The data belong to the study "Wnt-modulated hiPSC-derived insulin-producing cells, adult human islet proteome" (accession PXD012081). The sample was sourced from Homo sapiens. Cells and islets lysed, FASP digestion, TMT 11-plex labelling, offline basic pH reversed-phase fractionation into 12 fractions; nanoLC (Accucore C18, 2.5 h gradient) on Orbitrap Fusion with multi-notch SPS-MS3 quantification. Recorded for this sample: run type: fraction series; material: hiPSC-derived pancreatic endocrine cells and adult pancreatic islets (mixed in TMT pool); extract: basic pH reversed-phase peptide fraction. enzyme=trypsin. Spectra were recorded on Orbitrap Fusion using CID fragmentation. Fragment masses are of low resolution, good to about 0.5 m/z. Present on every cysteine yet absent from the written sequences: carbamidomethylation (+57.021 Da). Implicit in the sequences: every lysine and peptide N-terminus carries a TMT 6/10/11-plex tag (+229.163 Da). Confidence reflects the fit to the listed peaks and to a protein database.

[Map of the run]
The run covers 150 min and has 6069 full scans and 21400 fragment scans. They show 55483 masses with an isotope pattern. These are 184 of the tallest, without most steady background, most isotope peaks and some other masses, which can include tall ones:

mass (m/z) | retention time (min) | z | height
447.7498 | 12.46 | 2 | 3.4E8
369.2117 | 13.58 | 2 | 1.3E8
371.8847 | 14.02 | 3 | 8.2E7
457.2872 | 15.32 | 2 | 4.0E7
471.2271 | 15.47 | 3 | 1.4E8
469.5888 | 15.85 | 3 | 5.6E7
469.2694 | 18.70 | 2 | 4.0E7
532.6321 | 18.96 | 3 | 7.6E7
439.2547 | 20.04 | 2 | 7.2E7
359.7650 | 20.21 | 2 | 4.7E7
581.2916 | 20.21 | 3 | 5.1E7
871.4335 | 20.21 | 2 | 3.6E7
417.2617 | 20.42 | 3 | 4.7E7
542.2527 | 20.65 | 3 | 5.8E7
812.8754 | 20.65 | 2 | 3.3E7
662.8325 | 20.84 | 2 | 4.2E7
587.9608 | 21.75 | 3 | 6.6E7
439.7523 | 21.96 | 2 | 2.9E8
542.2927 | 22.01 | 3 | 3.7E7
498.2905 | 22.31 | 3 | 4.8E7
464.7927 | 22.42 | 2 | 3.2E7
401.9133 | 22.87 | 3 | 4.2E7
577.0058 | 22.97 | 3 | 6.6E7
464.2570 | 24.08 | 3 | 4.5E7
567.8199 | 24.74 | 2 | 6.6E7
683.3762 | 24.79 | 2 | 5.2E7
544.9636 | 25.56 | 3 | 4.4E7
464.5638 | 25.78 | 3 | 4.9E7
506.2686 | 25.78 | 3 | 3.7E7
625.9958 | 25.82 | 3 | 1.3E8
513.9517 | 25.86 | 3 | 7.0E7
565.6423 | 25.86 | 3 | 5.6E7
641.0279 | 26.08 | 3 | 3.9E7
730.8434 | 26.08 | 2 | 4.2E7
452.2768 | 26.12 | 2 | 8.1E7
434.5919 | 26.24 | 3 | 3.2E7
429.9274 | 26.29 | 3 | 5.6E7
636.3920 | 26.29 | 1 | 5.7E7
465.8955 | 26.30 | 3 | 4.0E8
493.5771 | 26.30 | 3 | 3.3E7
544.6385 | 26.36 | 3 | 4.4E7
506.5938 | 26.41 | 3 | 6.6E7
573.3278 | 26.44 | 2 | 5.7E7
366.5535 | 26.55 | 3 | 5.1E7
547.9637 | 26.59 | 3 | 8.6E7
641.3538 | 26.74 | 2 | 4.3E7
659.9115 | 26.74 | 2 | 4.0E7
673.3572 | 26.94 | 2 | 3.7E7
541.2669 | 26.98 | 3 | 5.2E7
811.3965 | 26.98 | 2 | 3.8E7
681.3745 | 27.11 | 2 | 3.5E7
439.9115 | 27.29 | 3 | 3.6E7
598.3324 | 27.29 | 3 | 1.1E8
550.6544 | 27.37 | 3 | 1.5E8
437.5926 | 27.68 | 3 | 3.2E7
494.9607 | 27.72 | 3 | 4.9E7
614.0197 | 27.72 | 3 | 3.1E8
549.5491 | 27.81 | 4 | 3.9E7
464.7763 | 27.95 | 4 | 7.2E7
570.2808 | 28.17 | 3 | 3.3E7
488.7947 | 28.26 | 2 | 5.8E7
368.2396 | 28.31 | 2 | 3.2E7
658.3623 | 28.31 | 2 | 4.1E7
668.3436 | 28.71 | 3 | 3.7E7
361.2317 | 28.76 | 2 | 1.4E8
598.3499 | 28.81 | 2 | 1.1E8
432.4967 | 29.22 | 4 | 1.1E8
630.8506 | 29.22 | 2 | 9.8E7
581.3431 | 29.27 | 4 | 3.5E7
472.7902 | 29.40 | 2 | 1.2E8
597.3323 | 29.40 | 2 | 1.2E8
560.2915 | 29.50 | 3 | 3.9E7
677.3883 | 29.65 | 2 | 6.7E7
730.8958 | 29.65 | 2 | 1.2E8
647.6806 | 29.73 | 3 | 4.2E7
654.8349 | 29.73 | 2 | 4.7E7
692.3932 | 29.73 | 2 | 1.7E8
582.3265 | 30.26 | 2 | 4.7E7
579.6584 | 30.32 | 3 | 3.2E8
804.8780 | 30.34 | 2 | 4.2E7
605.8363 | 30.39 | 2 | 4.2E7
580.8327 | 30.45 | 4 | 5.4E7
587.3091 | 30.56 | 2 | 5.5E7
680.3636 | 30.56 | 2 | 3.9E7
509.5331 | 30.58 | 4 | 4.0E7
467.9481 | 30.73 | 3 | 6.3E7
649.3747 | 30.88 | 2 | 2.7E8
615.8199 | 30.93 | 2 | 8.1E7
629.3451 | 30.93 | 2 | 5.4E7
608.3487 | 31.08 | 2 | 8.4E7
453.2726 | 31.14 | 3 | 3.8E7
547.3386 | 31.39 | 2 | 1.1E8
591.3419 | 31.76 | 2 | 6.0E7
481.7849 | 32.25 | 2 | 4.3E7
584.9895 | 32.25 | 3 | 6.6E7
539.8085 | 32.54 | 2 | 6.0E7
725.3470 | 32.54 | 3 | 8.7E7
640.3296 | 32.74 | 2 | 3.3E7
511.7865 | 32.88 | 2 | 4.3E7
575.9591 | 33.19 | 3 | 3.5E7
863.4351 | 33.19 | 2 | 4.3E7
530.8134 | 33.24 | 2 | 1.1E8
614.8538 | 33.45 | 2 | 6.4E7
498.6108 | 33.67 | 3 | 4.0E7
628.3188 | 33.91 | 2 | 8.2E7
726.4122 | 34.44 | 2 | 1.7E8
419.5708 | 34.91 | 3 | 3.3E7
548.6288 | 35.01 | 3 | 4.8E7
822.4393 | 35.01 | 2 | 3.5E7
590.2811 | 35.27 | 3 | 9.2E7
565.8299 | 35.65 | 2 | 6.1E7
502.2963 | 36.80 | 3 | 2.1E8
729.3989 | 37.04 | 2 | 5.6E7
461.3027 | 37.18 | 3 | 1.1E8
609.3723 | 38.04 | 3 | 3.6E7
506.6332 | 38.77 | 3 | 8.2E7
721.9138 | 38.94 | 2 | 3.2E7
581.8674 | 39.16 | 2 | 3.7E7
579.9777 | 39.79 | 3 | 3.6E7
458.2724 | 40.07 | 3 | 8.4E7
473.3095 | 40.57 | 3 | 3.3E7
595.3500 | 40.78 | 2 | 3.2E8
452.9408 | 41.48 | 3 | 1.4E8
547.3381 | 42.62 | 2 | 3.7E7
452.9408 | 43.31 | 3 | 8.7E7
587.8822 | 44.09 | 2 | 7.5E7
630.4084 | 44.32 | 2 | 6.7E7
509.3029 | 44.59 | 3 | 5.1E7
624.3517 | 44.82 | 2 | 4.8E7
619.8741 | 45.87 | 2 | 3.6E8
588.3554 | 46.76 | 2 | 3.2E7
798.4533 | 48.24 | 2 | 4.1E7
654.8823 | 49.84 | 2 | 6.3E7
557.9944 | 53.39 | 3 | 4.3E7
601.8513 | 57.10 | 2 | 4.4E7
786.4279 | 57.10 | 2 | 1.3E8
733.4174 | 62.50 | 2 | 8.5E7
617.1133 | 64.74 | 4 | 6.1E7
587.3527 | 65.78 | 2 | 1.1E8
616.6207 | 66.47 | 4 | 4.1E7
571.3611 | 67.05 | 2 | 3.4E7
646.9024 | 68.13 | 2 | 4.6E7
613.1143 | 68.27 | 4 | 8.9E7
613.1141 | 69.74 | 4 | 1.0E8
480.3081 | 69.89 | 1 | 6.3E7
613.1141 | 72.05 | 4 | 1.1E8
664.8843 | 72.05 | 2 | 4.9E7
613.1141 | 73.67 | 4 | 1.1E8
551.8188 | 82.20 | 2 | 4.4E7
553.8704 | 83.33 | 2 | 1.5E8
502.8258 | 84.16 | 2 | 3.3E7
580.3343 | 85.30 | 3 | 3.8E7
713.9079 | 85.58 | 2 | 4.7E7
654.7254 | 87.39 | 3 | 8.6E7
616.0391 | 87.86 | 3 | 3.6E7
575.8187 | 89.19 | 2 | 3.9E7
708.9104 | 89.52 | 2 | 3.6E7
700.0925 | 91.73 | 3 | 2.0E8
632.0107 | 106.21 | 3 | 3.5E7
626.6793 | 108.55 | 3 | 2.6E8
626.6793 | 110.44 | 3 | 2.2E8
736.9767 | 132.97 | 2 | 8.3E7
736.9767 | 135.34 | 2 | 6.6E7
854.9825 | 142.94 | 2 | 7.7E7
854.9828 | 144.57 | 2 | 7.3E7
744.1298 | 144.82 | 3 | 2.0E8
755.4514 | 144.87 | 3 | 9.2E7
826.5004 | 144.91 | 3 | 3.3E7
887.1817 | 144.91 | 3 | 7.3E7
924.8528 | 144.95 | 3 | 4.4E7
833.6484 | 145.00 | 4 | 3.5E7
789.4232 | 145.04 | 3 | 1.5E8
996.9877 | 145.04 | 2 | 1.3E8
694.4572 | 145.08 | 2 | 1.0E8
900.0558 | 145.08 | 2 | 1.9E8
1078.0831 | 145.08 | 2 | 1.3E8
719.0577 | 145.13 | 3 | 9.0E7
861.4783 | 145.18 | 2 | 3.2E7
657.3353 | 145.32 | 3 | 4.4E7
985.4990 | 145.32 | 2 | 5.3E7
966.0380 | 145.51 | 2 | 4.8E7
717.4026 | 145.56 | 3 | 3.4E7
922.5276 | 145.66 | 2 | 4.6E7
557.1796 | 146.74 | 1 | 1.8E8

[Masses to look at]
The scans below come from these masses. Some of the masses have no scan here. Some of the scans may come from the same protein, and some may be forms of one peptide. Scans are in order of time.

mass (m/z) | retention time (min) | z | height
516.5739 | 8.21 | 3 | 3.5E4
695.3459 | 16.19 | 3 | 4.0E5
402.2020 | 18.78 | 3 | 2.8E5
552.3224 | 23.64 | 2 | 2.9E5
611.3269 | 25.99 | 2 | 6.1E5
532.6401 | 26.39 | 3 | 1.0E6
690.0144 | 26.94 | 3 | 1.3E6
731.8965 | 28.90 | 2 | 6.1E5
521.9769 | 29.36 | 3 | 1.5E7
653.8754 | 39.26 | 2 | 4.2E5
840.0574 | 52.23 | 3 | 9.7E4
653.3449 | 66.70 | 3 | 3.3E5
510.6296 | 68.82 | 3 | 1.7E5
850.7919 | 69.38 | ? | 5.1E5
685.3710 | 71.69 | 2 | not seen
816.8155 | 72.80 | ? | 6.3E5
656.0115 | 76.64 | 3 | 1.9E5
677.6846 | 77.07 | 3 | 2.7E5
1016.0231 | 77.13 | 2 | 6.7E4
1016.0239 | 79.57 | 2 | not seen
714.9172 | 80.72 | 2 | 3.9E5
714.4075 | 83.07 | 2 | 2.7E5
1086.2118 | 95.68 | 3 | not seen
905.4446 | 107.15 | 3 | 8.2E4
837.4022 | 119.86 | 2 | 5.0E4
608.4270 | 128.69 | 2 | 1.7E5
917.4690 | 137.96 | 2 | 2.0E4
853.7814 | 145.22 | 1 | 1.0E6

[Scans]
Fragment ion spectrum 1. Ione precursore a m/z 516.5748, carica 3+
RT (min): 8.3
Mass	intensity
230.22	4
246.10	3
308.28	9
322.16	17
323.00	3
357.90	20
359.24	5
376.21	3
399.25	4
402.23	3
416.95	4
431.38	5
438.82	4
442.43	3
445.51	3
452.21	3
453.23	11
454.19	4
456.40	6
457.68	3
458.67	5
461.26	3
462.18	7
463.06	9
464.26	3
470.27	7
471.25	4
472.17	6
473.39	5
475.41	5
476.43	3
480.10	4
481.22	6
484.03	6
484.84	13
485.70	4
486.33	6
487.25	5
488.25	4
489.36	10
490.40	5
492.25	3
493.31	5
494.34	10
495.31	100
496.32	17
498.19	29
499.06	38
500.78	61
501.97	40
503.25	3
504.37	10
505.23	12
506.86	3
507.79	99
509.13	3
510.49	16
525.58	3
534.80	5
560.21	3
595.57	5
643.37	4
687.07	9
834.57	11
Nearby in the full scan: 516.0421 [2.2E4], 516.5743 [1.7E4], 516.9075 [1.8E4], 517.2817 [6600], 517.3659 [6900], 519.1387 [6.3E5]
Ions assigned:
ion	m/z
y3 +SHR	399.25
y6 +FQC	834.57
y7^2 +A	453.23
b1 +E	359.24
b3 +M[+15.9949]H	643.37
b3^2	322.16
b4^2 +A	357.90
b6^2 +FQ	495.31
y5 or b9^2	687.07
Potential peptides:
1) EM[+15.9949]HAFQCSHR | favoured
Protein: Phenazine biosynthesis-like domain-containing protein (PBLD, P30039), if the peptide is right

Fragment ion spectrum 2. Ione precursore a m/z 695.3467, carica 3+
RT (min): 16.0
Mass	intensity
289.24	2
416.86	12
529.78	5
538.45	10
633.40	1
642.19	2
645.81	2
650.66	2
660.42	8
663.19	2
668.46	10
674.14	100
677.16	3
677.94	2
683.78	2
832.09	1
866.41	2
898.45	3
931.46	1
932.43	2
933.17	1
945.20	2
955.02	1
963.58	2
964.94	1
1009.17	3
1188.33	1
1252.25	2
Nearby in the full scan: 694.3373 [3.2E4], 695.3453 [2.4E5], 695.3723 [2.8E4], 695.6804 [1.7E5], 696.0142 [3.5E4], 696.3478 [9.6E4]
Ions assigned:
ion	m/z
y5^2	416.86
y7^2 +QD	538.45
b6	1009.17
b8 +QD	1252.25
b11^2 +GKE	898.45
Potential peptides:
1) QFQM[+15.9949]NDQDGKENR | probable
Protein: Protein PRRC2B (PRRC2B, Q5JSZ5)

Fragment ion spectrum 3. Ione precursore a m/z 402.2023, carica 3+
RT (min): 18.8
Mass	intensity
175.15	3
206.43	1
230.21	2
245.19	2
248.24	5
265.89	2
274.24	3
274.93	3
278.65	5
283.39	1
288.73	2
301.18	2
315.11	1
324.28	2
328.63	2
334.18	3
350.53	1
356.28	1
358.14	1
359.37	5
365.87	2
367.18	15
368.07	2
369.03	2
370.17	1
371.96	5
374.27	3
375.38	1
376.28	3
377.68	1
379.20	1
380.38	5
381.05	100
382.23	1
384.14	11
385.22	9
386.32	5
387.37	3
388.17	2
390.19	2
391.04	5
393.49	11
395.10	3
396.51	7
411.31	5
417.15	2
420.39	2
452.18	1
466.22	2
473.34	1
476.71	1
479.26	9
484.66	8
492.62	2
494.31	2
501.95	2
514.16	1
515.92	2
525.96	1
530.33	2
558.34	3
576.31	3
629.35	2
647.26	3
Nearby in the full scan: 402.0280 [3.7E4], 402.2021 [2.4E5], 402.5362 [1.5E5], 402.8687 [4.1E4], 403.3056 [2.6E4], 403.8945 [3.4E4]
Ions assigned:
ion	m/z
y1 +R	175.15
y2 +V	274.24
y3 +H	411.31
b2 +WC	576.31
b3 +A	647.26
b5^2 +M[+15.9949]H	466.22
Potential peptides:
1) WCAM[+15.9949]HVR | probable
Protein: Probable fibrosin-1 (FBRS, Q9HAH7)

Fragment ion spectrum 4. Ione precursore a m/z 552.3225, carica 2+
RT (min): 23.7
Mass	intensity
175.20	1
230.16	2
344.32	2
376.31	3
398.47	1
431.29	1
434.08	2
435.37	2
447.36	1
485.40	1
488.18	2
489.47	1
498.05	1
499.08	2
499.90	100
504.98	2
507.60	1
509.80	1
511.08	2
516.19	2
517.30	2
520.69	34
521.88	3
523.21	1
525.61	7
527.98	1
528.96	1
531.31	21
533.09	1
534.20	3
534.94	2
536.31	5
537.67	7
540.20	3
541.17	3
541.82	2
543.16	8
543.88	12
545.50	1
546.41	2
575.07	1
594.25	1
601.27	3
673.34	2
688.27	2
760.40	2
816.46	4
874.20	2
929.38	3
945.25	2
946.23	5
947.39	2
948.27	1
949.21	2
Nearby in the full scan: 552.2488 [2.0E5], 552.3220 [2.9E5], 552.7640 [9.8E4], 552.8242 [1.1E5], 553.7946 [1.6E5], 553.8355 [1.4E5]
Ions assigned:
ion	m/z
y7	760.40
b1 +N	344.32
b4 +SGL	601.27
b6 +SQ	816.46
b7 +L	929.38
Potential peptides:
1) NSGLSQLR | probable
Protein: Probable E3 ubiquitin-protein ligase HECTD4 (HECTD4, Q9Y4D8)

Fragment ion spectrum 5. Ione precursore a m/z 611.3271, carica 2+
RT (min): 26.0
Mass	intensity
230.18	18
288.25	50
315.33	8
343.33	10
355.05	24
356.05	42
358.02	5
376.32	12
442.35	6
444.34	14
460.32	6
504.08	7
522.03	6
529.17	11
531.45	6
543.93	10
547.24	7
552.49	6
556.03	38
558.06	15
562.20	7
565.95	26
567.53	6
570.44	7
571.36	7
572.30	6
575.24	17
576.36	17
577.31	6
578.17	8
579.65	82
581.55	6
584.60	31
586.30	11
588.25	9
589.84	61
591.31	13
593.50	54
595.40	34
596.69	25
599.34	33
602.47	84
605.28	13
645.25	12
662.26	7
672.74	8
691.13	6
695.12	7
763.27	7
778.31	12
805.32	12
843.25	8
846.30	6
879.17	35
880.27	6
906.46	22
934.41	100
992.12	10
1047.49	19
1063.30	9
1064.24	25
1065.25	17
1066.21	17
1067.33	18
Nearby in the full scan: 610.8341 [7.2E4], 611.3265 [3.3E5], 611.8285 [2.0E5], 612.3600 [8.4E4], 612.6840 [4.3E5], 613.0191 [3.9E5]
Ions assigned:
ion	m/z
y2 +IR	288.25
y5 +NCE	691.13
y6 +S	778.31
y7 +T	879.17
b1 +L	343.33
b2 +T	444.34
b3 +S	531.45
b4 +N	645.25
b5 +C	805.32
b6 +E	934.41
b7 +I	1047.49
a1	315.33
a6	906.46
p-18^2	602.47
y7+i	880.27
Potential peptides:
1) LTSNCEIR | secure
Protein: Centrosomal protein of 192 kDa (CEP192, Q8TEP8)

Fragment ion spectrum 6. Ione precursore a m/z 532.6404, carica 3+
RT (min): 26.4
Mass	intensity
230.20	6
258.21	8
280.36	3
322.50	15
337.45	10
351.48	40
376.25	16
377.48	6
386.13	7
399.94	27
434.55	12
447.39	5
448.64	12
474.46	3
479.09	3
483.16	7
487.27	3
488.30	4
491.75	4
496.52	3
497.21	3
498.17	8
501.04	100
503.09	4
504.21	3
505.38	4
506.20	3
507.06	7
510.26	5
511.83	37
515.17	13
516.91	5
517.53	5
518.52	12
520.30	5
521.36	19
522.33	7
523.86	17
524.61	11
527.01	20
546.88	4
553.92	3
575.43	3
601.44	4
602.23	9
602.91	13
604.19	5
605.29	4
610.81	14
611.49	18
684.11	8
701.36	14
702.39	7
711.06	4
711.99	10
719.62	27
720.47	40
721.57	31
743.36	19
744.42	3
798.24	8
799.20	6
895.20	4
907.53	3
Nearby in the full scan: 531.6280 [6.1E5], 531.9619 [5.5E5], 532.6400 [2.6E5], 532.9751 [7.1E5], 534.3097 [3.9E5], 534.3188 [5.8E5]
Ions assigned:
ion	m/z
y4	604.19
y6 +PP	798.24
y9^2 +GGP	505.38
b8^2	602.23
y2-17	376.25
y5^2 or b3^2	351.48
y6^2 or b4^2	399.94
b5^2 or y7^2	448.64
y5 or b3	701.36
p-18^3	527.01
Potential peptides:
1) KGGPPPPNW[+31.9898]R | probable
Protein: Catenin delta-1 (CTNND1, O60716)

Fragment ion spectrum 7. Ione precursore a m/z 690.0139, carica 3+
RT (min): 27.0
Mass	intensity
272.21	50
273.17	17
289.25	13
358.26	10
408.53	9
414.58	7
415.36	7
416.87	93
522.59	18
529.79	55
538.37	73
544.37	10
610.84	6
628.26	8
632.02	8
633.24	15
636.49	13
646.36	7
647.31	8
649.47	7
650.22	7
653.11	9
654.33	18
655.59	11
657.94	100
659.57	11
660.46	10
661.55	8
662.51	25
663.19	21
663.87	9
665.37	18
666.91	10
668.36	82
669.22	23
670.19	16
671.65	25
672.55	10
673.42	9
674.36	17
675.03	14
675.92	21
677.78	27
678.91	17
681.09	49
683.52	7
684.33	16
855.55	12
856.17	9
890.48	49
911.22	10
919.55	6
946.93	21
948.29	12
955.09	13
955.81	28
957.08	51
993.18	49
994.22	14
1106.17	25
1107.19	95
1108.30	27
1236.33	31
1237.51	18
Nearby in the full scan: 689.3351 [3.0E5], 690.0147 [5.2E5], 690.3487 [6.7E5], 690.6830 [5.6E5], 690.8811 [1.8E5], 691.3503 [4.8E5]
Against scan 2, the neutral mass is about 16.00 Da lighter. Shared peaks include that scan's y5^2 and y7^2. Shifted by that mass, divided by the ion's charge: that scan's b8 to 1236.33, b11^2 to 890.48.
Ions assigned:
ion	m/z
y2 +NR	289.25
y5^2 +GKE	416.87
y7^2 +QD	538.37
y9^2 +ND	653.11
y12^2 +FQM	856.17
b1 +Q	358.26
b3 +FQ	633.24
b8	1236.33
b9^2 +G	647.31
b11^2 +KE	890.48
p-18^3	684.33
b8+i	1237.51
Potential peptides:
1) QFQMNDQDGKENR | probable
Protein: Protein PRRC2B (PRRC2B, Q5JSZ5)

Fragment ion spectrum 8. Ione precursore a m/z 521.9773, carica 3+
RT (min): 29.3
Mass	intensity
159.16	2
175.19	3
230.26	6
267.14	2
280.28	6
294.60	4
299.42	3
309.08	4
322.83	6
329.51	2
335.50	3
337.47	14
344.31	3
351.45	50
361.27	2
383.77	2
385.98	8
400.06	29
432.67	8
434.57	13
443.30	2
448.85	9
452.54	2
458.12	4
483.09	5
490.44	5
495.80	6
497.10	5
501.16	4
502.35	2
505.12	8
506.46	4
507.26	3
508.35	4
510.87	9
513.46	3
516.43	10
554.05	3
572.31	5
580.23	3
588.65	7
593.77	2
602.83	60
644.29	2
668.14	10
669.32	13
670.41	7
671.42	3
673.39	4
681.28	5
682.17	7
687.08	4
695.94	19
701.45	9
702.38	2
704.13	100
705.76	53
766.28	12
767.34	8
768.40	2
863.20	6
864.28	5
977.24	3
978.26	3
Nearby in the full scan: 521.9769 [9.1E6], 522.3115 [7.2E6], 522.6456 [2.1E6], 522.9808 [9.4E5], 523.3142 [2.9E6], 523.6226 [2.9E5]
Ions assigned:
ion	m/z
y1 +R	175.19
y2 +W	361.27
y4 +PN	572.31
y5 +P	669.32
y6 +P	766.28
y6^2	383.77
b2 +KG	644.29
b3 +G	701.45
b3^2	351.45
b4^2 +P	400.06
b8^2	602.83
a3	673.39
Imm-W	159.16
y5+i	670.41
b3+i	702.38
Potential peptides:
1) KGGPPPPNWR | secure
Protein: Catenin delta-1 (CTNND1, O60716)

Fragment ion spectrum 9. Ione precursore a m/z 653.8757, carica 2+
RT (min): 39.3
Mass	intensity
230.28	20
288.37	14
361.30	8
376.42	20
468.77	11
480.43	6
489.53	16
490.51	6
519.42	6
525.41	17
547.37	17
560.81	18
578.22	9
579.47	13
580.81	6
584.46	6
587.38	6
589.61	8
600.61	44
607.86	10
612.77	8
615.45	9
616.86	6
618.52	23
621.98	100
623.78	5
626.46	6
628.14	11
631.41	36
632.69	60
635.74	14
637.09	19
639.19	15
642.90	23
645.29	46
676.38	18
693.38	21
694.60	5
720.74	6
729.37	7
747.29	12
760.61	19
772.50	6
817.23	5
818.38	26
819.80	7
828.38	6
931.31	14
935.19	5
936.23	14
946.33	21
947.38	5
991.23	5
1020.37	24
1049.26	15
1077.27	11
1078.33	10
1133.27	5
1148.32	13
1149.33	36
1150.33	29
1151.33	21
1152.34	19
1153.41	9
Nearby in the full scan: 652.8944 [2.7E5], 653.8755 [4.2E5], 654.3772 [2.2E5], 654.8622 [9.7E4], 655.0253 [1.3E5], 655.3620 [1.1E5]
Ions assigned:
ion	m/z
y1 +K	376.42
y2 +L	489.53
y4 +AA	631.41
y5 +E	760.61
b1 +M	361.30
b3 +GE	547.37
b4 +E	676.38
b5 +A	747.29
b6 +A	818.38
b5-18	729.37
a3	519.42
p-18^2	645.29
y2+i	490.51
Potential peptides:
1) MGEEAALK | secure
Protein: Midasin (MDN1, Q9NU22)

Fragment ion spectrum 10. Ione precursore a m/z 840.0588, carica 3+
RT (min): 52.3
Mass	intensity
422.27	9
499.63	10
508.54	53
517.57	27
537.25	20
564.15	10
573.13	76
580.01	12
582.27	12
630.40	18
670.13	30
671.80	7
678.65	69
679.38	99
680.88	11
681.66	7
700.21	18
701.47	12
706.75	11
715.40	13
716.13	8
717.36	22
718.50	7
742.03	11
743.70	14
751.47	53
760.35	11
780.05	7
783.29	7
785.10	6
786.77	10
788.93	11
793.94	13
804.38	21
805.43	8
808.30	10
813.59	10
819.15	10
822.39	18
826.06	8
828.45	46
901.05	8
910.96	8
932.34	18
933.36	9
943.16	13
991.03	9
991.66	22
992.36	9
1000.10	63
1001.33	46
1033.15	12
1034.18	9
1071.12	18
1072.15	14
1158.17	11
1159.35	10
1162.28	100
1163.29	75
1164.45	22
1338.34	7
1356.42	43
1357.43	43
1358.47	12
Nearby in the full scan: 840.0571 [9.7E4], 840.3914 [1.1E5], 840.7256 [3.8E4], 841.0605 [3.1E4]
Ions assigned:
ion	m/z
y3 +CSR	422.27
y4 +D	537.25
y5 +Y	700.21
y6 +Q	828.45
y7 +D	943.16
y8 +G	1000.10
y9 +A	1071.12
y10^2 +S	580.01
y12 +PT	1356.42
y12^2	678.65
y13^2 +E	743.70
y14^2 +T	793.94
b5	717.36
b6 +S	804.38
b7 +Q	932.34
b11^2	680.88
b13^2 +SA	760.35
b17^2	991.66
y12-18	1338.34
b11-18^2	671.80
b12-18^2	715.40
b5+i	718.50
b6+i	805.43
b7+i	933.36
y9+i	1072.15
y12+i	1357.43
Potential peptides:
1) LSSLSSQTEPTSAGDQYDCSR | secure
Protein: Uncharacterized protein KIAA1671 (KIAA1671, Q9BY89)

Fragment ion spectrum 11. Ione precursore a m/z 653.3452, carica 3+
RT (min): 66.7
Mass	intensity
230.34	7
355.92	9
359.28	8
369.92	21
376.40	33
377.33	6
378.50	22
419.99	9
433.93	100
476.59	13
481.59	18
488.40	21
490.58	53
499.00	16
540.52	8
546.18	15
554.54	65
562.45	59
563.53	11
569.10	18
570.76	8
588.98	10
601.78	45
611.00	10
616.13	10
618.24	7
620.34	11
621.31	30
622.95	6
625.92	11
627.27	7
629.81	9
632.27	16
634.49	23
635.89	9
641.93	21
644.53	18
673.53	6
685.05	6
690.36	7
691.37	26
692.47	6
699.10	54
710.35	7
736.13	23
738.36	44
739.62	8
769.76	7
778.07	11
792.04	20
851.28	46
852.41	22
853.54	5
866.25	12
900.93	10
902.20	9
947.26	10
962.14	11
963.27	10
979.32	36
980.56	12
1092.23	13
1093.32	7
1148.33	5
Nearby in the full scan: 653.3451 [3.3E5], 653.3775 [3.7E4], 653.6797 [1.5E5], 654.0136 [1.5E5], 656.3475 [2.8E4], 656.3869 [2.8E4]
Ions assigned:
ion	m/z
y1 +K	376.40
y2 +W	562.45
y3 +E	691.37
y4 +C	851.28
y7^2 +QLQ	611.00
y9^2 +LH	736.13
b1 +E	359.28
b2 +E	488.40
b4 +LH	738.36
b4^2	369.92
b5 +Q	866.25
b5^2	433.93
b7^2 +LQ	554.54
b8^2 +C	634.49
b9^2 +E	699.10
b10^2 +W	792.04
y3-18	673.53
a4	710.35
b6^2 or y5^2	490.58
y5 or b6	979.32
y1+i	377.33
y2+i	563.53
y3+i	692.47
y4+i	852.41
Potential peptides:
1) EELHQLQCEWK | secure
Protein: Midasin (MDN1, Q9NU22)

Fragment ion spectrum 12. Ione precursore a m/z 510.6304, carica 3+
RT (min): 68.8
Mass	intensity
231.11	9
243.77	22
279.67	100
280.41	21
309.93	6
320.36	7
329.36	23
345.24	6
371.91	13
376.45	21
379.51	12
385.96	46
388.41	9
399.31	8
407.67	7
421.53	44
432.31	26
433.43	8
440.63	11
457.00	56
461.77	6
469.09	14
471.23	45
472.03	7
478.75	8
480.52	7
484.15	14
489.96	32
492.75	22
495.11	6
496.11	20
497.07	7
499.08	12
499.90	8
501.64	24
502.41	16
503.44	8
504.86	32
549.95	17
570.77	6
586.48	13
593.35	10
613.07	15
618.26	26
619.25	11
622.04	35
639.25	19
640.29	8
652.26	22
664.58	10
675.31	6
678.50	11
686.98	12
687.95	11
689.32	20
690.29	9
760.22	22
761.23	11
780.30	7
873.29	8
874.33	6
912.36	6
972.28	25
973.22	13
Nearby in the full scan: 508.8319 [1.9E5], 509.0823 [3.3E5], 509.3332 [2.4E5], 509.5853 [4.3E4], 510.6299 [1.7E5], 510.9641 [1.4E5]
Ions assigned:
ion	m/z
y4	432.31
y5 +W	618.26
y6 +A	689.32
y7 +A	760.22
y8 +L	873.29
y9 +V	972.28
b3^2 +RGD	279.67
b4^2 +V	329.36
b6^2 +LA	421.53
b7 +A	912.36
b7^2	457.00
b8^2 +W	549.95
b9^2 +S	593.35
b10^2 +G	622.04
b11^2 +I	678.50
b4-18	639.25
b5^2 or b1	385.96
p-18^3	504.86
y4+i	433.43
y5+i	619.25
y6+i	690.29
y7+i	761.23
y8+i	874.33
y9+i	973.22
Potential peptides:
1) RGDVLAAWSGIR | probable

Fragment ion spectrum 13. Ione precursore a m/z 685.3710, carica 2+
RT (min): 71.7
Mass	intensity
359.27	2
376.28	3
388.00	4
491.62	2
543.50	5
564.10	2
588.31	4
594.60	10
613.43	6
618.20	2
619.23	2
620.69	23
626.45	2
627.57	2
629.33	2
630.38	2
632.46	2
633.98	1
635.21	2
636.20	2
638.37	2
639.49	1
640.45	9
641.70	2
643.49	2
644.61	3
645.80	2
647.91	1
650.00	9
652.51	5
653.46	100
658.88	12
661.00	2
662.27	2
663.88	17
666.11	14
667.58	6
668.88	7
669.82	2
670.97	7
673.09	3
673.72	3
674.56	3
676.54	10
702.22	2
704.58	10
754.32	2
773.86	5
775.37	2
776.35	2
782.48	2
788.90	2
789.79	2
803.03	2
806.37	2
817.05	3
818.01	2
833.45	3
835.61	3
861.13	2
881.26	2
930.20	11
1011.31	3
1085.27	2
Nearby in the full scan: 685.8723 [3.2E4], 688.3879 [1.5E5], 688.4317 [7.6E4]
Ions assigned:
ion	m/z
y5	666.11
Potential peptides:
1) VM[+15.9949]LDLQSYR | probable
Protein: Midasin (MDN1, Q9NU22)

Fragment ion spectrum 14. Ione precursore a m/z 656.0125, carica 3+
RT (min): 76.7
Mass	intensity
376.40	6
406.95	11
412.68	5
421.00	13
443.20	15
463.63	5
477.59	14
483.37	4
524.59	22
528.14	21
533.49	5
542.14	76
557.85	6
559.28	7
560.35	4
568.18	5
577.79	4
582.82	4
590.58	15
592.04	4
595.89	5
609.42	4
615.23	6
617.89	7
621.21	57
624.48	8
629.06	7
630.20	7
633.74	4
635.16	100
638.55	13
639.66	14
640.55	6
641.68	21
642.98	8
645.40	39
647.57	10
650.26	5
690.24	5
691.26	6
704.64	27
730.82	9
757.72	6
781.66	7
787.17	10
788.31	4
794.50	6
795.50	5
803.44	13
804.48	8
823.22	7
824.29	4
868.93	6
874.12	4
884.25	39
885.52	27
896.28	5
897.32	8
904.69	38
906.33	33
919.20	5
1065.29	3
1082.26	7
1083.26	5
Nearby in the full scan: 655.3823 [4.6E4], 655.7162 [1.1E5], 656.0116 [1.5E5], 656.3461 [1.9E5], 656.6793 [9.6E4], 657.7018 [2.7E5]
Ions assigned:
ion	m/z
y4	559.28
y5 +M	690.24
y6 +P	787.17
y7 +P	884.25
y7^2	443.20
b6^2	421.00
b7^2 +L	477.59
b8^2 +E	542.14
b9^2 +P	590.58
b11^2 +PM	704.64
y6+i	788.31
Potential peptides:
1) GGRPNELEPPMPTWR | secure
Protein: Protein FAM98C (FAM98C, Q17RN3)

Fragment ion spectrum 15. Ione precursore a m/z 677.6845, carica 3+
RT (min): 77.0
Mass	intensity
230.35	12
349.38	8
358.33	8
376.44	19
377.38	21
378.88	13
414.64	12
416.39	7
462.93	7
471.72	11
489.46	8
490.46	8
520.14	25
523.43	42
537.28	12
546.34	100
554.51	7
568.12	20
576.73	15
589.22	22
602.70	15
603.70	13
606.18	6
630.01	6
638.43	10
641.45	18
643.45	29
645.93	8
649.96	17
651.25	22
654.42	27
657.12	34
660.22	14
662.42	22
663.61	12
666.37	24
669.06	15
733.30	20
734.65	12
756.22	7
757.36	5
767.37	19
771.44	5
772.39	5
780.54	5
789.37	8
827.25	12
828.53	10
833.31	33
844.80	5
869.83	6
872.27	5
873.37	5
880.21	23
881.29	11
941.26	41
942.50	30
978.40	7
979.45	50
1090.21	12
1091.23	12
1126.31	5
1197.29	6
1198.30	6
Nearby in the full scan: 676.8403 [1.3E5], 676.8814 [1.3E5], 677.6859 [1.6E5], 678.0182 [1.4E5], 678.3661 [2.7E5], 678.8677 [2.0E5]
Ions assigned:
ion	m/z
y4	490.46
y6 +N[+0.9840]G	662.42
y7 +A	733.30
y8 +M[+15.9949]	880.21
y11^2 +NPL	602.70
y12^2 +A	638.43
b2 +VS	416.39
b4 +PQ	641.45
b5 +D	756.22
b6 +A	827.25
b7 +N	941.26
b8^2 +P	520.14
b9^2 +L	576.73
b10^2 +M[+15.9949]	649.96
b13^2 +AN[+0.9840]G	771.44
y6+i	663.61
y8+i	881.29
Potential peptides:
1) VSPQDANPLM[+15.9949]AN[+0.9840]GTLTR | probable
Protein: Catenin delta-1 (CTNND1, O60716)

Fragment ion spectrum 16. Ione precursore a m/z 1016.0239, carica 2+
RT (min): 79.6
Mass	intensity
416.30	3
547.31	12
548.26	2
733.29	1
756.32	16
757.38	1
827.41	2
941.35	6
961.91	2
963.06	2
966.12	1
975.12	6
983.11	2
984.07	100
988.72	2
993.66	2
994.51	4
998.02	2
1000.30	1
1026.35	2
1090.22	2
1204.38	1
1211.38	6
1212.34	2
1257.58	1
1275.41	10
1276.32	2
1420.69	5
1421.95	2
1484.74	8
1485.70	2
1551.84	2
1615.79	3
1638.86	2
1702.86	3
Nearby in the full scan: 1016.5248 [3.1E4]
The same neutral mass as scan 15, at another charge, but 3 min later. Recurring here: that scan's b2, b5, b6, b7 and y7.
Ions assigned:
ion	m/z
y5	547.31
y7 +AN[+0.9840]	733.29
y12	1275.41
y15 +PQD	1615.79
y16 +S	1702.86
b2 +VS	416.30
b5 +PQD	756.32
b6 +A	827.41
b7 +N	941.35
b12	1484.74
y5+i	548.26
b5+i	757.38
y12+i	1276.32
b12+i	1485.70
Potential peptides:
1) VSPQDANPLM[+15.9949]AN[+0.9840]GTLTR | probable
Protein: Catenin delta-1 (CTNND1, O60716)

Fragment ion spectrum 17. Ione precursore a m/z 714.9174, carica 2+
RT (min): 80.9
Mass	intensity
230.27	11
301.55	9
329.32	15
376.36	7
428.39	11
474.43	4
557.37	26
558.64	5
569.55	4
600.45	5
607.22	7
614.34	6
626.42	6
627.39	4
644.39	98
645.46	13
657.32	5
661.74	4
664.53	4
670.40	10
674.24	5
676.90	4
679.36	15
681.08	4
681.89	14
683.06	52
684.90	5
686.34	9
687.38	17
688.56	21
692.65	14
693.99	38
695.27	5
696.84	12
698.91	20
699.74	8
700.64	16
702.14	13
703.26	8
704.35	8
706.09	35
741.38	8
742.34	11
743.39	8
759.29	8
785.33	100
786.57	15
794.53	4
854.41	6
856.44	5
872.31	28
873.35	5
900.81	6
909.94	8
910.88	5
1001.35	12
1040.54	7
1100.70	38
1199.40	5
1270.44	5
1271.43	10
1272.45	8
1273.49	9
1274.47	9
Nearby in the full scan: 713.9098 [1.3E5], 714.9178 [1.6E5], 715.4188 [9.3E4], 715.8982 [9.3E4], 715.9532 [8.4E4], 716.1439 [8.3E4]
Ions assigned:
ion	m/z
y6	644.39
y7 +D	759.29
y9 +EL	1001.35
y10 +V	1100.70
b1 +V	329.32
b2 +V	428.39
b4 +EL	670.40
b5 +D	785.33
b8 +SPA	1040.54
y6-18	626.42
y7-18	741.38
y7-17	742.34
b3 or y5	557.37
y8 or b6	872.31
p-18^2	706.09
y6+i	645.46
Potential peptides:
1) VVELDSPATLR | secure
Protein: ATP-binding cassette sub-family C member 10 (ABCC10, Q5T3U5)

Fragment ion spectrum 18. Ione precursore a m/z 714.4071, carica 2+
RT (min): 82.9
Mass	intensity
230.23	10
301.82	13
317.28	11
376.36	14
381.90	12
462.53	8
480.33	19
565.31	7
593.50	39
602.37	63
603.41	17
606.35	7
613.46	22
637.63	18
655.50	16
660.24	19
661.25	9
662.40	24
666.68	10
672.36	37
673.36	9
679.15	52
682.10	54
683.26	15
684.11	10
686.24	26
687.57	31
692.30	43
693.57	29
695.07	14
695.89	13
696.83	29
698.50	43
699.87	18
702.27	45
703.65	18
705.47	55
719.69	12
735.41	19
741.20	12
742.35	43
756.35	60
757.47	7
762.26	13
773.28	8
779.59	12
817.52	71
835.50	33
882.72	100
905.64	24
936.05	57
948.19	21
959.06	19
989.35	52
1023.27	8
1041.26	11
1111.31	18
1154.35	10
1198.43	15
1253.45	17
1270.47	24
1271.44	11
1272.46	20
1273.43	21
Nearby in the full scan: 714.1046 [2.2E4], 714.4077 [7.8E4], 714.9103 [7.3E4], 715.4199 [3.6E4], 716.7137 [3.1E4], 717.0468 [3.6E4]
Ions assigned:
ion	m/z
y6	672.36
y7 +Y	835.50
b1 +S	317.28
b2 +Y	480.33
b3 +L	593.50
b4 +Y	756.35
b7-18	1023.27
a3	565.31
p-18^2	705.47
y6+i	673.36
b4+i	757.47
Potential peptides:
1) SYLYPSTLVR | secure
Protein: Kinesin-like protein KIF11 (KIF11, P52732)

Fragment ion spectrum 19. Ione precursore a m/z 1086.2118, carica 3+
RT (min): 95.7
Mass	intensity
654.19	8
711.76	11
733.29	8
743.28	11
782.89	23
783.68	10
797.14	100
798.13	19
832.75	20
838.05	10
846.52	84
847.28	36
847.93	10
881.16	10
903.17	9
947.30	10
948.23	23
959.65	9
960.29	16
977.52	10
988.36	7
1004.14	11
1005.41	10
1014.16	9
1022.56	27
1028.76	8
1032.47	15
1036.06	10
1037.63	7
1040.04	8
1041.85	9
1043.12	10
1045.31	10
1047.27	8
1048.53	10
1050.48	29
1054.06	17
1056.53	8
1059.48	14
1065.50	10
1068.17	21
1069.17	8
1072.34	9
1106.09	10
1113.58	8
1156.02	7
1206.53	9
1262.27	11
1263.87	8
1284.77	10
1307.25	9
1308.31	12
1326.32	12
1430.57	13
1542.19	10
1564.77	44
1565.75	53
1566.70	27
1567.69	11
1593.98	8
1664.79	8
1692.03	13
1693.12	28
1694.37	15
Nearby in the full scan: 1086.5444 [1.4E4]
Ions assigned:
ion	m/z
y6	733.29
y7 +I	846.52
y14	1564.77
y14^2	782.89
y15^2 +V	832.75
b11^2	797.14
b12 +V	1692.03
b21^2 or y25-18^2	1326.32
y14+i	1565.75
Potential peptides:
1) KFLVTSATNGDVPCSDTTGIQEDADR picked at isotope +1 | outside chance
2) KFLVTSATNGDVPCSDTTGIQ[+0.9840]EDADR | outside chance
3) KFLVTSATN[+0.9840]GDVPCSDTTGIQEDADR | outside chance
Protein: Kinase D-interacting substrate of 220 kDa (KIDINS220, Q9ULH0), if the peptide is right

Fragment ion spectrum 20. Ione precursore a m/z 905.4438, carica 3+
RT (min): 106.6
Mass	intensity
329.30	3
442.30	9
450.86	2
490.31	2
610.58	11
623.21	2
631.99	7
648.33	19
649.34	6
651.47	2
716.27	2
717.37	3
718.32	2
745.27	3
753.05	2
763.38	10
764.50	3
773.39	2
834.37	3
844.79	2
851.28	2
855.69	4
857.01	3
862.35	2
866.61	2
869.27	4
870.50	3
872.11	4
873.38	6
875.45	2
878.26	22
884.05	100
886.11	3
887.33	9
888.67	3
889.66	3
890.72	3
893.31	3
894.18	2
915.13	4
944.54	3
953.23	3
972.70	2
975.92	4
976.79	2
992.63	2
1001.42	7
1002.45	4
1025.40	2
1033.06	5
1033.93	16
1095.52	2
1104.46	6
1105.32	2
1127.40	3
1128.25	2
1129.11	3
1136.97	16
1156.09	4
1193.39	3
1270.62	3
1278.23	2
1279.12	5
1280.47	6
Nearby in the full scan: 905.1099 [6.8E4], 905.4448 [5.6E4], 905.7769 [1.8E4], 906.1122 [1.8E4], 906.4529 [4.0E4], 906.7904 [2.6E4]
Ions assigned: none
Potential peptides: no peptide assigned

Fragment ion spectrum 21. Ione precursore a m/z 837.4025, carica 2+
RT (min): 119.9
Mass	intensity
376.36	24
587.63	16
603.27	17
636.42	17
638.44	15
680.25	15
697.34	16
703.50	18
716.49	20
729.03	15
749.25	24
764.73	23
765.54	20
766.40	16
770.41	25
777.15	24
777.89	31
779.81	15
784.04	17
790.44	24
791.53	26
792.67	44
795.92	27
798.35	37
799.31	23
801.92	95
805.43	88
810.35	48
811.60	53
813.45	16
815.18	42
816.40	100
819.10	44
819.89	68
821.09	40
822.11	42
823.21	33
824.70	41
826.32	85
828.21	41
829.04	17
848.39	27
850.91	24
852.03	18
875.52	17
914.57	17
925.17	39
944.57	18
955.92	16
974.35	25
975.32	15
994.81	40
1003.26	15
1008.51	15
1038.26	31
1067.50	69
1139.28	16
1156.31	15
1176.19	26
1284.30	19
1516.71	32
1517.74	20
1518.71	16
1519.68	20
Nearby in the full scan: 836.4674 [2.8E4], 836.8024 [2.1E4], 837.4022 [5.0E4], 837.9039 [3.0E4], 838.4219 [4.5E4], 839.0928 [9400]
Ions assigned:
ion	m/z
y5	636.42
y6 +L	749.25
y7 +V	848.39
y10 +CFE	1284.30
b3 +CCF	697.34
b4 +E	826.32
b5 +V	925.17
b6 +L	1038.26
b7 +T	1139.28
p-18^2	828.21
Potential peptides:
1) CCFEVLTSSWR | probable
Protein: Midasin (MDN1, Q9NU22)

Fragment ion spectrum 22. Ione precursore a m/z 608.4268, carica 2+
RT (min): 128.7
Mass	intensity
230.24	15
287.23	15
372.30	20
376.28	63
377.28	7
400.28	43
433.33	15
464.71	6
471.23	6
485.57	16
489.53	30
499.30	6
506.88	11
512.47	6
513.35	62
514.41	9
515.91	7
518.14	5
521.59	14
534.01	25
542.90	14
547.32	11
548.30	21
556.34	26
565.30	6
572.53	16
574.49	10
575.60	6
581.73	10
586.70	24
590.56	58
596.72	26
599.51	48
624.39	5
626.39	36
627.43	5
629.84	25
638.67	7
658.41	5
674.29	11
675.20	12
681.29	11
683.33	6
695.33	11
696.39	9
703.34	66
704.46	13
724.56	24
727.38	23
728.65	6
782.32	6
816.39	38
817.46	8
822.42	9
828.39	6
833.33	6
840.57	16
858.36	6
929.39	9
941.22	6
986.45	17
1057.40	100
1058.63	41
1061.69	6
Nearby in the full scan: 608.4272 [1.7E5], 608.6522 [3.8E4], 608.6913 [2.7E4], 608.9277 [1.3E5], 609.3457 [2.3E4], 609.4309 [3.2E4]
Ions assigned:
ion	m/z
y1 +K	376.28
y2 +L	489.53
y3 +T	590.56
y4 +L	703.34
y5 +I	816.39
b1 +G	287.23
b2 +L	400.28
b3 +I	513.35
b4 +L	626.39
b5 +T	727.38
b6 +L	840.57
y2-18	471.23
b6-18	822.42
a2	372.30
p-18^2	599.51
y1+i	377.28
b3+i	514.41
b4+i	627.43
y4+i	704.46
y5+i	817.46
Potential peptides:
1) GLILTLK | secure
Protein: Phenazine biosynthesis-like domain-containing protein (PBLD, P30039)

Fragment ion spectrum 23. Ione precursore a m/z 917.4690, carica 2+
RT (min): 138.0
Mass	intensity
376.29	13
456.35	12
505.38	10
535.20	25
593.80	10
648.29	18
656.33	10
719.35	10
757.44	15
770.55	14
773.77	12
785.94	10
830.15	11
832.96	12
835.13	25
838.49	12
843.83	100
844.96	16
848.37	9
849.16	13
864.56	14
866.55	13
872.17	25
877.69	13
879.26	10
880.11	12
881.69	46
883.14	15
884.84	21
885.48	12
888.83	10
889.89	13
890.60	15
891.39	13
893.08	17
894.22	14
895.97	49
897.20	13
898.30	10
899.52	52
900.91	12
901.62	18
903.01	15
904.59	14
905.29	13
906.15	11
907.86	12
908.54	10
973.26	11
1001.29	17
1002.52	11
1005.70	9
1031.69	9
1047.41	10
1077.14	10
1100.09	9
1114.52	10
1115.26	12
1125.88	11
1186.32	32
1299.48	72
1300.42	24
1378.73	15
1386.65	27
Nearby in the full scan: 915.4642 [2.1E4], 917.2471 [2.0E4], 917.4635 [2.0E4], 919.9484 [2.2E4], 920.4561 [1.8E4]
Ions assigned:
ion	m/z
y5	535.20
y6 +L	648.29
y7 +A	719.35
y10 +DEN	1077.14
b2 +LI	456.35
b4 +SL	656.33
b5 +T	757.44
b7 +DE	1001.29
b9 +NA	1186.32
b10 +L	1299.48
b11 +S	1386.65
p-18^2	908.54
b10+i	1300.42
Potential peptides:
1) LISLTDENALSGNEE | secure
Protein: Endoplasmin (HSP90B1, P14625)

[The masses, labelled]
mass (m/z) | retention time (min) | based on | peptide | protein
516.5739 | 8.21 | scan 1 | EM[+15.9949]HAFQCSHR (uncertain) | PBLD, if the peptide is right
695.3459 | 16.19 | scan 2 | QFQM[+15.9949]NDQDGKENR | PRRC2B
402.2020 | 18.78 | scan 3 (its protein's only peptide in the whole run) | WCAM[+15.9949]HVR | FBRS (rests on one peptide)
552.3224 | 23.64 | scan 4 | NSGLSQLR | HECTD4
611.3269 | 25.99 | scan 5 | LTSNCEIR | CEP192
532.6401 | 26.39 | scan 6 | KGGPPPPNW[+31.9898]R | CTNND1
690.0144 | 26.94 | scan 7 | QFQMNDQDGKENR | PRRC2B
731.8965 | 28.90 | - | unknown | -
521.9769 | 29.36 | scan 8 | KGGPPPPNWR | CTNND1
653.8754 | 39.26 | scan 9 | MGEEAALK | MDN1
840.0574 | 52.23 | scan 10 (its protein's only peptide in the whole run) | LSSLSSQTEPTSAGDQYDCSR | KIAA1671 (rests on one peptide)
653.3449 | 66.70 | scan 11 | EELHQLQCEWK | MDN1
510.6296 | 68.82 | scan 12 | RGDVLAAWSGIR | -
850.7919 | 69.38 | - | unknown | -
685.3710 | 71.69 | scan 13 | VM[+15.9949]LDLQSYR | MDN1
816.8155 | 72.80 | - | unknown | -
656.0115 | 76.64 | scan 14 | GGRPNELEPPMPTWR | FAM98C
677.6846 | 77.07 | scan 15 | VSPQDANPLM[+15.9949]AN[+0.9840]GTLTR | CTNND1
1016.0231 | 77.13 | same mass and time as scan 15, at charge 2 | VSPQDANPLM[+15.9949]AN[+0.9840]GTLTR | CTNND1
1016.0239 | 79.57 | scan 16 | VSPQDANPLM[+15.9949]AN[+0.9840]GTLTR | CTNND1
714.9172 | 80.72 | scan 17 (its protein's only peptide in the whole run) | VVELDSPATLR | ABCC10 (rests on one peptide)
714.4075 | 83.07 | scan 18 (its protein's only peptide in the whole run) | SYLYPSTLVR | KIF11 (rests on one peptide)
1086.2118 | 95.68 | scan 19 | KFLVTSATNGDVPCSDTTGIQEDADR picked at isotope +1 (only a guess) | KIDINS220, if the peptide is right
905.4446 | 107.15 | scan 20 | unknown | -
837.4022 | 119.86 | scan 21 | CCFEVLTSSWR | MDN1
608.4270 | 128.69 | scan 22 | GLILTLK | PBLD
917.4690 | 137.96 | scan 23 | LISLTDENALSGNEE | HSP90B1
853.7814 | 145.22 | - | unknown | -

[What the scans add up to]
- Scans 6, 8, 15 and 16: 2 peptides of Catenin delta-1 (CTNND1, O60716). These scans cover residues 46-62 and 355-364 of its 968 residues.
- Scans 9, 11, 13 and 21: 4 peptides of Midasin (MDN1, Q9NU22). These scans cover residues 1249-1257, 1615-1622, 3069-3079 and 3256-3266 of its 5596 residues.